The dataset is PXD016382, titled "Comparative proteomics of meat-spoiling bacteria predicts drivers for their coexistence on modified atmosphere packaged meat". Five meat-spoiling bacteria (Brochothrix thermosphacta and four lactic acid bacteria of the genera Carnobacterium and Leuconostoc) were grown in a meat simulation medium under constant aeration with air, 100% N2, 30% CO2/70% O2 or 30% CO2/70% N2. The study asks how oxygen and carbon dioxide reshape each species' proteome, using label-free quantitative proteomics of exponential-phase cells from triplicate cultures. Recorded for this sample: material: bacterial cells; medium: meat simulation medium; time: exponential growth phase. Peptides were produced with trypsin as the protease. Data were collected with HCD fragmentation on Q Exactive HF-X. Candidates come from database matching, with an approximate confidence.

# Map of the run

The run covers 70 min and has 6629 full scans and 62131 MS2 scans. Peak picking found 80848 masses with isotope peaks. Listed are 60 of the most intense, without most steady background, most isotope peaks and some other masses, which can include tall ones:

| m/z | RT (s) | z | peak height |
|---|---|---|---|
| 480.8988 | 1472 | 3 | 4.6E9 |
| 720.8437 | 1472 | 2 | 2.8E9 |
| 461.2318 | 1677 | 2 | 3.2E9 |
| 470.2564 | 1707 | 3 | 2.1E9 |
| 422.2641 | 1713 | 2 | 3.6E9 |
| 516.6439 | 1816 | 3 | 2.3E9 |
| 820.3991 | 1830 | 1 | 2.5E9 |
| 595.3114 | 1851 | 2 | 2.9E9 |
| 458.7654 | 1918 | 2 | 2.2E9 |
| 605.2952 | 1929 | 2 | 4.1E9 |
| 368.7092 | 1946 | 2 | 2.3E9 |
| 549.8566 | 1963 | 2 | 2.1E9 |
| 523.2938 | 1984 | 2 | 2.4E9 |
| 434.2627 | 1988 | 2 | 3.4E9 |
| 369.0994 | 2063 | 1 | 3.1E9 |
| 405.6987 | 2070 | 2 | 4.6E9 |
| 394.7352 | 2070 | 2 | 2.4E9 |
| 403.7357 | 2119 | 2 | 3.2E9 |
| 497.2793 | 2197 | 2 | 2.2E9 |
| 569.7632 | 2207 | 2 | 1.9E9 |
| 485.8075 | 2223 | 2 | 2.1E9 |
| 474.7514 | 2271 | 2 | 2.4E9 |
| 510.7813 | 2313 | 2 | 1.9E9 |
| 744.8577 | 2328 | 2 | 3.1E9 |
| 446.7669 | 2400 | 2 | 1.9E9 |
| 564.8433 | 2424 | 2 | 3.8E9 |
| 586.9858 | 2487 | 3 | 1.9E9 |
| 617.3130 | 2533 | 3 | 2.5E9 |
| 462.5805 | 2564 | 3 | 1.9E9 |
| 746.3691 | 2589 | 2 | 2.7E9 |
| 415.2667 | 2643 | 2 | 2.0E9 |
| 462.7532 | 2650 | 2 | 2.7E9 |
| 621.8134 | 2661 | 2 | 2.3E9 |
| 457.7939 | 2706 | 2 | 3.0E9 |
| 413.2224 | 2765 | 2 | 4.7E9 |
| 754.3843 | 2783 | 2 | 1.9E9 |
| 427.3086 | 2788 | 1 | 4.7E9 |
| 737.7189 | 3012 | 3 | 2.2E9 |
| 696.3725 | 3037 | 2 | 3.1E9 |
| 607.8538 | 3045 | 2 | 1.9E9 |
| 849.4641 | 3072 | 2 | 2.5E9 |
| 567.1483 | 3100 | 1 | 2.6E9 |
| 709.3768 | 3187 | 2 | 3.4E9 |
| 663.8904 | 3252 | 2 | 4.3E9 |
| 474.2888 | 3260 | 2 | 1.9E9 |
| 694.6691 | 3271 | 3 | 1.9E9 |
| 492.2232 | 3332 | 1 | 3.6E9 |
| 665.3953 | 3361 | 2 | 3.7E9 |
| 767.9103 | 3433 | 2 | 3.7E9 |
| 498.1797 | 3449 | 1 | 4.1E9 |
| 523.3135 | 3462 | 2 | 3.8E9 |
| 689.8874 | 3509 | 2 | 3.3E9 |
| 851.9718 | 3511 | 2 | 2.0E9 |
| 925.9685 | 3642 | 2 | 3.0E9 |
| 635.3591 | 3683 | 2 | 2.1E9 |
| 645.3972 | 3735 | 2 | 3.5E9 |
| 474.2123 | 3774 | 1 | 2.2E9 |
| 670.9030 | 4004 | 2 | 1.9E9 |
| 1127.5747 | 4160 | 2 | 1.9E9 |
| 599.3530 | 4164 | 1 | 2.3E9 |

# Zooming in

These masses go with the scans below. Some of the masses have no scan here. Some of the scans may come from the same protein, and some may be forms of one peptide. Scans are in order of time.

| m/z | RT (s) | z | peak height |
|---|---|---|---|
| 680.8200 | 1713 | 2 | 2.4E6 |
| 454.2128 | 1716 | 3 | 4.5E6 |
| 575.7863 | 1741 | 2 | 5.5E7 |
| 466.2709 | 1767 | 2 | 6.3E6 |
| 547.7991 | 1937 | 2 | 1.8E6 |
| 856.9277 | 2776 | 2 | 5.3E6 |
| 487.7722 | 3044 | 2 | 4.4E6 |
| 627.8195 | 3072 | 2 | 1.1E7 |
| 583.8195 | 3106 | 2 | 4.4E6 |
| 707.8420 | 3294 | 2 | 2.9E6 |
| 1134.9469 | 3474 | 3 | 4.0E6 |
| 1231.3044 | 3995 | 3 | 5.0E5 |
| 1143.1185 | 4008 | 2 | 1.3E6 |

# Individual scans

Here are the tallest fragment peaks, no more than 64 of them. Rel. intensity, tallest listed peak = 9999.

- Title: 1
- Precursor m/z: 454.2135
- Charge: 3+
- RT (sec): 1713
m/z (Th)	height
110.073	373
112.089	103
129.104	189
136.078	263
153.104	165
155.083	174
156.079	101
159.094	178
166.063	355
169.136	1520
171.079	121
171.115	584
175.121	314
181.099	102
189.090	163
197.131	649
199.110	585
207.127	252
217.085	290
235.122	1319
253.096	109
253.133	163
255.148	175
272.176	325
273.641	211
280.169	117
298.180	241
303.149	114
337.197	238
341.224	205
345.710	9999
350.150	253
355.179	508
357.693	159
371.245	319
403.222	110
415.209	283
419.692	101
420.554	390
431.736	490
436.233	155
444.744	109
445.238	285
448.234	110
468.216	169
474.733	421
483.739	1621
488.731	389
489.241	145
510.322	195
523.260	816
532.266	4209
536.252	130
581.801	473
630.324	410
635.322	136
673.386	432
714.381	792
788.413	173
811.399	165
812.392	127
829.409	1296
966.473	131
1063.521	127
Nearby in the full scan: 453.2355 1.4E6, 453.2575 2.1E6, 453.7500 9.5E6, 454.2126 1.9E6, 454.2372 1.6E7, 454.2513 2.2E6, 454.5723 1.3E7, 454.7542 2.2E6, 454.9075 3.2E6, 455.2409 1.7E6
Sequences that fit:
* THMSAWNTGNNK (60%)
Annotated peaks: immonium H at 110.07 | immonium W at 159.09

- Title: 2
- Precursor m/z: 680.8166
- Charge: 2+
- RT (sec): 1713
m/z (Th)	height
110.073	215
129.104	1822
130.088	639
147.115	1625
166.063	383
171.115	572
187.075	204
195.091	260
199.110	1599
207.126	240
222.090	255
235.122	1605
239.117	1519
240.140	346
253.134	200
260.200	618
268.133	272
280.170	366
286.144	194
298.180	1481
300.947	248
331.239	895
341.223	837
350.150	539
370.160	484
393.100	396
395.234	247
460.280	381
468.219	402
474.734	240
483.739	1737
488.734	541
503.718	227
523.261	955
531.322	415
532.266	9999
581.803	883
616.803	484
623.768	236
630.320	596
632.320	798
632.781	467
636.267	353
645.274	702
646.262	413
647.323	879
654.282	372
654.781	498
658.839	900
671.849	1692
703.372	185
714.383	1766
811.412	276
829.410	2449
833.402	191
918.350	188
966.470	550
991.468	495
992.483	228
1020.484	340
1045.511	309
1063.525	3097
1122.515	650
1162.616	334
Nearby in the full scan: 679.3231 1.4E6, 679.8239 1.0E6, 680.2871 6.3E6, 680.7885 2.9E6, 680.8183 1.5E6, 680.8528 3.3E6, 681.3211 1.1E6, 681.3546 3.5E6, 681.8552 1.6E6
Sequences that fit:
* THMSAWNTGNNK (90%)
Annotated peaks: y1 at 147.12 | y6 at 647.32 | y7 at 833.40 | y9 at 991.47 | y10 at 1122.52 | b2 at 239.12 | b3 at 370.16 | y1-H2O at 129.10 | y1-NH3 at 130.09 | immonium H at 110.07

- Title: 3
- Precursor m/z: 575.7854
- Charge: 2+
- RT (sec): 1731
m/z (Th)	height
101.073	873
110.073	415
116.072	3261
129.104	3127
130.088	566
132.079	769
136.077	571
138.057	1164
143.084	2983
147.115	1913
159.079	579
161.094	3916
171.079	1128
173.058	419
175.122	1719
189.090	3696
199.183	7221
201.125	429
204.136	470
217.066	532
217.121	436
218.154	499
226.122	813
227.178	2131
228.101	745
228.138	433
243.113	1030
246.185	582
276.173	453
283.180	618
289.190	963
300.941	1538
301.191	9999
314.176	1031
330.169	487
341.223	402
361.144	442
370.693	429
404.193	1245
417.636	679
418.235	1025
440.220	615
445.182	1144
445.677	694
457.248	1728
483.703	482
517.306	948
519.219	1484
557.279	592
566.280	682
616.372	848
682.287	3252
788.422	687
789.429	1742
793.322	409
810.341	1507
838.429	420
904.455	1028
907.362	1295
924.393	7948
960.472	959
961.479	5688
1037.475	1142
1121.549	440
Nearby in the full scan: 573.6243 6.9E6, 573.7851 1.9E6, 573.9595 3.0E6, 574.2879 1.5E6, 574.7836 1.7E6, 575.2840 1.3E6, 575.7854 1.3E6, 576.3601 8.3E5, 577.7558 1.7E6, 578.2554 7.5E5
Sequences that fit:
* IINQYDNDR (99%)
Annotated peaks: y1 at 175.12 | y3 at 404.19 | y4 at 519.22 | y5 at 682.29 | y6 at 810.34 | y7 at 924.39 | y8 at 1037.48 | b2 at 227.18 | b3 at 341.22 | y6-NH3 at 793.32 | y7-NH3 at 907.36 | a2 at 199.18 | immonium Q at 101.07 | immonium Y at 136.08
Probably co-isolated: STGDGDVVEAAK (2+), giving y1 at 147.12 | b2 at 189.09 | y2 at 218.15 | y3 at 289.19 | y4 at 418.24 | y5 at 517.31 | y6 at 616.37 | y8 at 788.42 | y10 at 960.47

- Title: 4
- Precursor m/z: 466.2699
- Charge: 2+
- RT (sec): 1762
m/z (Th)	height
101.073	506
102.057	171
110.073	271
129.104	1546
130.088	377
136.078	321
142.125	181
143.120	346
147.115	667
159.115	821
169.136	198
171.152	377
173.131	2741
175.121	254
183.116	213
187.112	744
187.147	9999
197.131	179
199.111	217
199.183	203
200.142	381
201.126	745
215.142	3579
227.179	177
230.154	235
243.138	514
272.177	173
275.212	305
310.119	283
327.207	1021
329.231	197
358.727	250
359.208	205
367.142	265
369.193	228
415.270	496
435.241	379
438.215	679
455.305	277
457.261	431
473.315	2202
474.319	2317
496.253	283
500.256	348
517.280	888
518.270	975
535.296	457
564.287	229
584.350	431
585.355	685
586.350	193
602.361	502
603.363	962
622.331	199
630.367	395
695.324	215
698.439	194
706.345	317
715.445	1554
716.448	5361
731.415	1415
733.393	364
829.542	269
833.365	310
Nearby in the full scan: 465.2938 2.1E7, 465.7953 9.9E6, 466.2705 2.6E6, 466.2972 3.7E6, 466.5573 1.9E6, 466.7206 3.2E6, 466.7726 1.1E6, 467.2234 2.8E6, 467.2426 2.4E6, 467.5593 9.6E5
Sequences that fit:
* SLTINQQK (98%)
Annotated peaks: y1 at 147.12 | y4 at 517.28 | y5 at 630.37 | y6 at 731.42 | b2 at 201.13 | y1-H2O at 129.10 | y1-NH3 at 130.09 | y4-NH3 at 500.26 | b2-H2O at 183.12 | a2 at 173.13 | prec-H2O(2+) at 457.26 | immonium Q at 101.07

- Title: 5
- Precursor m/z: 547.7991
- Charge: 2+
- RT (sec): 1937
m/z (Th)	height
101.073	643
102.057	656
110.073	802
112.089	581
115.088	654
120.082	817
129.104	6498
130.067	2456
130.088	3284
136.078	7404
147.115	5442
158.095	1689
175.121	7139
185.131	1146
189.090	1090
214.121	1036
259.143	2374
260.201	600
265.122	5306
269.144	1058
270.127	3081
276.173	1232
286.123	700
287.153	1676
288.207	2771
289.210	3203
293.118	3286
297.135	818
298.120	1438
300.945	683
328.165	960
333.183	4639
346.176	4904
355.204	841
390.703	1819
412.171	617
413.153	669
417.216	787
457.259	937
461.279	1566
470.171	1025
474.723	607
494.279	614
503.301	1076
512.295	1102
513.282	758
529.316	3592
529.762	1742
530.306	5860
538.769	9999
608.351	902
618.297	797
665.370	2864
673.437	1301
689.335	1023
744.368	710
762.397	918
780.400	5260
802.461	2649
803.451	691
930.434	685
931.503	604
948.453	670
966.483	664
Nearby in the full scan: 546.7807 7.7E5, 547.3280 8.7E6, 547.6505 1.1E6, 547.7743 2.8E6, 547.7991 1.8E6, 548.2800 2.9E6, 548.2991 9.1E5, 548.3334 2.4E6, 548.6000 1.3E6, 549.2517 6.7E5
Sequences that fit:
* YEEGKDILK (98%)
Annotated peaks: y1 at 147.12 | y2 at 260.20 | y6 at 673.44 | y7 at 802.46 | y8 at 931.50 | b2 at 293.12 | b8 at 948.45 | y1-H2O at 129.10 | y1-NH3 at 130.09 | y8-H2O(2+) at 457.26 | a2 at 265.12 | immonium E at 102.06 | immonium Y at 136.08

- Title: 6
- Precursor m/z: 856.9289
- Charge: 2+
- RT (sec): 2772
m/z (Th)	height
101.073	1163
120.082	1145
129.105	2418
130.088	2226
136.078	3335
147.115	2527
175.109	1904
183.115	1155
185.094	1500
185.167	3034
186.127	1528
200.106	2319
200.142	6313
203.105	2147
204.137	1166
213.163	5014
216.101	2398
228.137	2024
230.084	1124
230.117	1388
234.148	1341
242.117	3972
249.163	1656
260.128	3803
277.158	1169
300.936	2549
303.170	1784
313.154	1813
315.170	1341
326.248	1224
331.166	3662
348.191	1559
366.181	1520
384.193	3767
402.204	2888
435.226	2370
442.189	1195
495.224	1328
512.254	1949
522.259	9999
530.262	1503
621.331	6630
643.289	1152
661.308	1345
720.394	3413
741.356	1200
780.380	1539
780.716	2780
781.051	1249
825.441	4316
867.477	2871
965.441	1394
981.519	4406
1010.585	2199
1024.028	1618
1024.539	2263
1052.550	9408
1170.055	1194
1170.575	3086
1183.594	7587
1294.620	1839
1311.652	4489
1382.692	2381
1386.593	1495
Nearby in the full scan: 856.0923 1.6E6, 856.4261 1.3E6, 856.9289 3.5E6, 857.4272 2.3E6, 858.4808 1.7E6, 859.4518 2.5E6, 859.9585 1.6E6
Sequences that fit:
* TTGAAQMANFVVSSNSK (99%)
Annotated peaks: y1 at 147.12 | y2 at 234.15 | y3 at 348.19 | y4 at 435.23 | y5 at 522.26 | y6 at 621.33 | y7 at 720.39 | y8 at 867.48 | y9 at 981.52 | y10 at 1052.55 | y11 at 1183.59 | y12 at 1311.65 | y13 at 1382.69 | b2 at 203.11 | b3 at 260.13 | b4 at 331.17 | b5 at 402.20 | b6 at 530.26 | b7 at 661.31 | y1-H2O at 129.11 | y1-NH3 at 130.09 | y12-NH3 at 1294.62 | b2-H2O at 185.09 | b3-H2O at 242.12 | b4-H2O at 313.15 | b5-H2O at 384.19 | b6-H2O at 512.25 | b7-H2O at 643.29 | a2 at 175.11 | a4 at 303.17 | AQ internal at 200.11 | TGA internal at 230.12 | immonium Q at 101.07 | immonium F at 120.08

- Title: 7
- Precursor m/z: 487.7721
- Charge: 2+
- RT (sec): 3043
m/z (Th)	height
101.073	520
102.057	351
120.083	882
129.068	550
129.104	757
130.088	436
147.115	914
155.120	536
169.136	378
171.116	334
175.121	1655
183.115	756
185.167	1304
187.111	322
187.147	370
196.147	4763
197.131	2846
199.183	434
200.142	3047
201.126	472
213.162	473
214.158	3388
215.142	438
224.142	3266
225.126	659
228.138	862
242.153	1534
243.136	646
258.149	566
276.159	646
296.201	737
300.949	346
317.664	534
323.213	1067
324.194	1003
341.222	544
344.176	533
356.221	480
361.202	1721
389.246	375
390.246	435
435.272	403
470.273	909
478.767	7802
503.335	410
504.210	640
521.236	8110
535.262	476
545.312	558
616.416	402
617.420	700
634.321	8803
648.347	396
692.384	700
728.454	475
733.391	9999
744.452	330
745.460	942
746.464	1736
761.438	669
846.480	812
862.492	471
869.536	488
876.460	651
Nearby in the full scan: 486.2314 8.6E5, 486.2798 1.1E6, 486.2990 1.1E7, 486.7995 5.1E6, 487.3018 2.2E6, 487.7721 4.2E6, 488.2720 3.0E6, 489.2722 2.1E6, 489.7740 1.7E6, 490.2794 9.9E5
Sequences that fit:
* QLVIC[+57.0215]WR (99%)
Annotated peaks: y1 at 175.12 | y2 at 361.20 | y3 at 521.24 | y4 at 634.32 | y4(2+) at 317.66 | y5 at 733.39 | y6 at 846.48 | b2 at 242.15 | b3 at 341.22 | y2-NH3 at 344.18 | y3-NH3 at 504.21 | b2-H2O at 224.14 | b2-NH3 at 225.13 | b3-H2O at 323.21 | b3-NH3 at 324.19 | a1 at 101.07 | a2 at 214.16 | prec-H2O(2+) at 478.77 | LV-CO internal at 185.17 | LV internal at 213.16
Probably co-isolated: VDLLC[+57.0215]LDK (2+), giving y1 at 147.12 | y4 at 535.26 | y5 at 648.35 | y6 at 761.44 | y7 at 876.46

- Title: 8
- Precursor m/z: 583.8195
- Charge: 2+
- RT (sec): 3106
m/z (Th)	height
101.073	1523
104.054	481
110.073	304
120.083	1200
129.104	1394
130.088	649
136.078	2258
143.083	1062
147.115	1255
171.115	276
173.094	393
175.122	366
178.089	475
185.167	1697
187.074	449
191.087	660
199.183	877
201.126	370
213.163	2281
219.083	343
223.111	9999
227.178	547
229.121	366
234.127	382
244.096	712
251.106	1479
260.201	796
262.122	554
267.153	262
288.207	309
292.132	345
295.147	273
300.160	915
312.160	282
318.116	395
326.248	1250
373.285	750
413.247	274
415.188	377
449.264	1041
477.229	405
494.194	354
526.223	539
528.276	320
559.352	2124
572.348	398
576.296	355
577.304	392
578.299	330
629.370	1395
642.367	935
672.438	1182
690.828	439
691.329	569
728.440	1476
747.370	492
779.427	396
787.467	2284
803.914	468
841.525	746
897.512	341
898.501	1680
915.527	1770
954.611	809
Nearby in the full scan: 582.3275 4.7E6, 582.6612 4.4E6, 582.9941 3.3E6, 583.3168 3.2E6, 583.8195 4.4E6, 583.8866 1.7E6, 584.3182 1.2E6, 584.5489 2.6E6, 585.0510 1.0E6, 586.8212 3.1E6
Sequences that fit:
* SYQDIGELLK picked at isotope +1 (99%)
Annotated peaks: y1 at 147.12 | y2 at 260.20 | y3 at 373.29 | y5 at 559.35 | y6 at 672.44 | y7 at 787.47 | y8 at 915.53 | b2 at 251.11 | b4 at 494.19 | y1-H2O at 129.10 | y1-NH3 at 130.09 | y8-H2O at 897.51 | y8-NH3 at 898.50 | y8-H2O(2+) at 449.26 | a2 at 223.11 | IG internal at 171.12 | GE internal at 187.07 | LL-CO internal at 199.18 | DI-CO internal at 201.13 | LL internal at 227.18 | DI internal at 229.12 | QD internal at 244.10 | YQ internal at 292.13 | IGE internal at 300.16 | IGEL internal at 413.25 | DIGE internal at 415.19 | immonium Q at 101.07 | immonium Y at 136.08

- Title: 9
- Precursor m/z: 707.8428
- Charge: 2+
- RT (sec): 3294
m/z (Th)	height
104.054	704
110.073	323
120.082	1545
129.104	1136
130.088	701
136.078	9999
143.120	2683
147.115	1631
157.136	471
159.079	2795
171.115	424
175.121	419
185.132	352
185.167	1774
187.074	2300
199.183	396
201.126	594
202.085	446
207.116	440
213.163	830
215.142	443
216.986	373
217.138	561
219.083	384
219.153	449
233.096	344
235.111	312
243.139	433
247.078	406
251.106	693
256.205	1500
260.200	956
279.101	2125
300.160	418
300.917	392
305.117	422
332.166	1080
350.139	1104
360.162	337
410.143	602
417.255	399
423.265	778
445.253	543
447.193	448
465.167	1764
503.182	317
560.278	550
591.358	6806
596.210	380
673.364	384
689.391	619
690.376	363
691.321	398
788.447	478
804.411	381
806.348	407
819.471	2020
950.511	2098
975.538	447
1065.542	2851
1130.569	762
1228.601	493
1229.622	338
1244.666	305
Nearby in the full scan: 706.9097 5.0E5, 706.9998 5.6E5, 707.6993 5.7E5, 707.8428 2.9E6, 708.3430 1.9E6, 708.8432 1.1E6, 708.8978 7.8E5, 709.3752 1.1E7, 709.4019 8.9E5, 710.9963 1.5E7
Sequences that fit:
* DAYDMLDPAYIK (99%)
Annotated peaks: y1 at 147.12 | y2 at 260.20 | y3 at 423.27 | y5 at 591.36 | y7 at 819.47 | y8 at 950.51 | y9 at 1065.54 | y10 at 1228.60 | b2 at 187.07 | b3 at 350.14 | b4 at 465.17 | b5 at 596.21 | y1-H2O at 129.10 | y1-NH3 at 130.09 | a2 at 159.08 | AY-CO internal at 207.12 | DM-CO internal at 219.08 | AY internal at 235.11 | DM internal at 247.08 | YD-CO internal at 251.11 | YD internal at 279.10 | PAY internal at 332.17 | DML internal at 360.16 | YDM internal at 410.14 | PAYI internal at 445.25 | DPAY internal at 447.19 | immonium M at 104.05 | immonium Y at 136.08

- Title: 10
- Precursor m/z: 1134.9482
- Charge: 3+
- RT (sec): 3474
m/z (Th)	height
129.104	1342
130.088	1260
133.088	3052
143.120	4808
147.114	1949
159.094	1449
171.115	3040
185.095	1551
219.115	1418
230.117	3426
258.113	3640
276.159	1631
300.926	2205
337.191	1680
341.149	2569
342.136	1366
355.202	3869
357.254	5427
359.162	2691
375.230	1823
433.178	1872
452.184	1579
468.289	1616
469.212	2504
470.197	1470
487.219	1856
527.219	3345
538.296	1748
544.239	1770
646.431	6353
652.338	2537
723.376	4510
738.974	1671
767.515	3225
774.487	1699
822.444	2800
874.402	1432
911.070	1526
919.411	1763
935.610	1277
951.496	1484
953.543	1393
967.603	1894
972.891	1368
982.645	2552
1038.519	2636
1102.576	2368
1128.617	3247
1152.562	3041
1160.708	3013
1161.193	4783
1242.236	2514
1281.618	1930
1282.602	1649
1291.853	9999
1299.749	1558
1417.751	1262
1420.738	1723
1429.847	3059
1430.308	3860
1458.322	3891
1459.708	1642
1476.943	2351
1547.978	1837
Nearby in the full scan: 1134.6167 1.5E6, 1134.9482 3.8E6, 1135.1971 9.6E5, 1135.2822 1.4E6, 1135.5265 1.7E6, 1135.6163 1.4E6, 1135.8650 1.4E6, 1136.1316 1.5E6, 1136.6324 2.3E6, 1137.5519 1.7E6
Sequences that fit:
* QETQGPYDYGDTILTTAAGQPLVSKPVTLPIK picked at isotope +1 (90%)
Annotated peaks: y1 at 147.11 | y3 at 357.25 | y7 at 767.52 | y9 at 982.65 | y12 at 1291.85 | y12(2+) at 646.43 | y14 at 1476.94 | y14(2+) at 738.97 | y15 at 1547.98 | y15(2+) at 774.49 | y18(2+) at 911.07 | y19(2+) at 967.60 | y24(2+) at 1242.24 | y25(2+) at 1299.75 | y28(2+) at 1458.32 | b2 at 258.11 | b3 at 359.16 | b4 at 487.22 | b5 at 544.24 | y1-H2O at 129.10 | y1-NH3 at 130.09 | b3-H2O at 341.15 | b3-NH3 at 342.14 | b4-H2O at 469.21 | b4-NH3 at 470.20 | b5-NH3 at 527.22 | a2 at 230.12 | prec-H2O(3+) at 1128.62 | GPYD internal at 433.18

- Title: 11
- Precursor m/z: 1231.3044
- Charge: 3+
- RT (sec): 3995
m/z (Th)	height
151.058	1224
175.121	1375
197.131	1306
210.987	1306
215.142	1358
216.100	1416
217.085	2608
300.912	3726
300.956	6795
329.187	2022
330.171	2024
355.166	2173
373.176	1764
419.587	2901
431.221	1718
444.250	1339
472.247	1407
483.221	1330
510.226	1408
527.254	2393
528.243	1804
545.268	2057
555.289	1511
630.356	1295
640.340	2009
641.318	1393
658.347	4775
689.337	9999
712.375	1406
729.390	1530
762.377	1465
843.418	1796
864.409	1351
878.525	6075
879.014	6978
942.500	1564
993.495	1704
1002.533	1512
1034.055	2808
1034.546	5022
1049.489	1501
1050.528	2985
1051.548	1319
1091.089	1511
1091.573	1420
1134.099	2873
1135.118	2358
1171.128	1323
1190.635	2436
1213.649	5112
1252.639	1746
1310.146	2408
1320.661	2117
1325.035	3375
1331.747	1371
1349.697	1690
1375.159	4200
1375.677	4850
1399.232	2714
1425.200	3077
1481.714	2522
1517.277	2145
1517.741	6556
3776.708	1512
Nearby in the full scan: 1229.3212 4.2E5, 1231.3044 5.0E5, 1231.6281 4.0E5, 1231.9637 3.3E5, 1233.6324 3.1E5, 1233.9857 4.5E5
Sequences that fit:
* SEITNIANVMN[+0.9840]QYIDGLNTGTLDPDKAIPEMNAK (85%)
Annotated peaks: y6 at 689.34 | y11 at 1213.65 | y20(2+) at 1050.53 | y23(2+) at 1252.64 | y24(2+) at 1310.15 | y25(2+) at 1375.68 | y26(2+) at 1425.20 | y28(2+) at 1517.74 | b2 at 217.09 | b3 at 330.17 | b4 at 431.22 | b5 at 545.27 | b6 at 658.35 | b7 at 729.39 | b8 at 843.42 | b9 at 942.50 | y13-H2O(2+) at 712.38 | b5-H2O at 527.25 | b5-NH3 at 528.24 | b6-H2O at 640.34 | b6-NH3 at 641.32 | a6 at 630.36 | ITN internal at 329.19

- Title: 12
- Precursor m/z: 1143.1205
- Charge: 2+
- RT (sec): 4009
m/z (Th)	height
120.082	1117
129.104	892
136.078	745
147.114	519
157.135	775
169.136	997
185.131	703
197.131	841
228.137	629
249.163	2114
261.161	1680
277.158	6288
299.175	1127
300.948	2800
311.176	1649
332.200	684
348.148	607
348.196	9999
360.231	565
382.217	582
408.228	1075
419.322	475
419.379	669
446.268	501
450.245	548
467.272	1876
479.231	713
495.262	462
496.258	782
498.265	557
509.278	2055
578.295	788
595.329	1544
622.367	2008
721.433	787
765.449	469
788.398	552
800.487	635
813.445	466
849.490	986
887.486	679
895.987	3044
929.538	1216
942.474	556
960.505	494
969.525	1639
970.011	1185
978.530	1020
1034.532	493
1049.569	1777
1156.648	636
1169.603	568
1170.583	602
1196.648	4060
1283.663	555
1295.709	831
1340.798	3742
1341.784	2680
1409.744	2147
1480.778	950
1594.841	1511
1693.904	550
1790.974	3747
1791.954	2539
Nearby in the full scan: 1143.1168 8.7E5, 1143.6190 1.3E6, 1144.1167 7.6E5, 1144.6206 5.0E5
Sequences that fit:
* LYAFPVNANVFAEQVLTFNK (99%)
Annotated peaks: y1 at 147.11 | y2 at 261.16 | y3 at 408.23 | y4 at 509.28 | y5 at 622.37 | y6 at 721.43 | y7 at 849.49 | y8 at 978.53 | y9 at 1049.57 | y10 at 1196.65 | y11 at 1295.71 | y12 at 1409.74 | y13 at 1480.78 | y14 at 1594.84 | y15 at 1693.90 | y16 at 1790.97 | y16(2+) at 895.99 | y17(2+) at 969.53 | b2 at 277.16 | b3 at 348.20 | b4 at 495.26 | y1-H2O at 129.10 | y16-NH3(2+) at 887.49 | y17-H2O(2+) at 960.51 | b7-NH3 at 788.40 | a2 at 249.16 | a4 at 467.27 | PV-CO internal at 169.14 | PV internal at 197.13 | QV internal at 228.14 | PVN internal at 311.18 | YAFP internal at 479.23 | PVNAN internal at 496.26 | PVNANV internal at 595.33 | immonium F at 120.08 | immonium Y at 136.08

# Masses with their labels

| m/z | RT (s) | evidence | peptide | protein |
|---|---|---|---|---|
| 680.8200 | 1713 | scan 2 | THMSAWNTGNNK | ABC transporter substrate-binding protein (A0AAW9K511) |
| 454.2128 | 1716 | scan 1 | THMSAWNTGNNK (uncertain) | ABC transporter substrate-binding protein (A0AAW9K511), if the peptide is right |
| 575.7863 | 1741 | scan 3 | IINQYDNDR | ABC transporter substrate-binding protein (A0AAW9K511) |
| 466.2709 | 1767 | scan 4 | SLTINQQK | Uncharacterized protein (A0AAW9K6T1) |
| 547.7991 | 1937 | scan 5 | YEEGKDILK | ABC transporter ATP-binding protein/permease (A0AAW8RI52) |
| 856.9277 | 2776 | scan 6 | TTGAAQMANFVVSSNSK | ABC transporter substrate-binding protein (A0AAW9K511) |
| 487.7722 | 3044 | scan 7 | QLVIC[+57.0215]WR | Uncharacterized protein (A0AAW9K6T1) |
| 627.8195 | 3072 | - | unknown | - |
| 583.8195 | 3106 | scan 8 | SYQDIGELLK picked at isotope +1 | ABC transporter substrate-binding protein (A0AAW9K511) |
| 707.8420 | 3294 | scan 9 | DAYDMLDPAYIK | ABC transporter substrate-binding protein (A0AAW9K511) |
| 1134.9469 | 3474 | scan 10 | QETQGPYDYGDTILTTAAGQPLVSKPVTLPIK picked at isotope +1 | ABC transporter substrate-binding protein (A0AAW9K511) |
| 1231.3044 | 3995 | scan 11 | SEITNIANVMN[+0.9840]QYIDGLNTGTLDPDKAIPEMNAK | ABC transporter substrate-binding protein (A0AAW9K511) |
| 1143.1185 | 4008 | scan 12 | LYAFPVNANVFAEQVLTFNK | ABC transporter substrate-binding protein (A0AAW9K511) |

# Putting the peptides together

- Scans 2, 3, 6, 8, 9, 10, 11 and 12: 8 peptides of ABC transporter substrate-binding protein (RAK27_07270, A0AAW9K511). These scans cover residues 132-143, 151-170, 185-194, 239-247, 286-334, 383-394 and 434-467 of its 490 residues. Scan 1 may belong here too.
- Scans 4 and 7: 2 peptides of Uncharacterized protein (RAK27_14725, A0AAW9K6T1). These scans cover residues 64-78 of its 101 residues.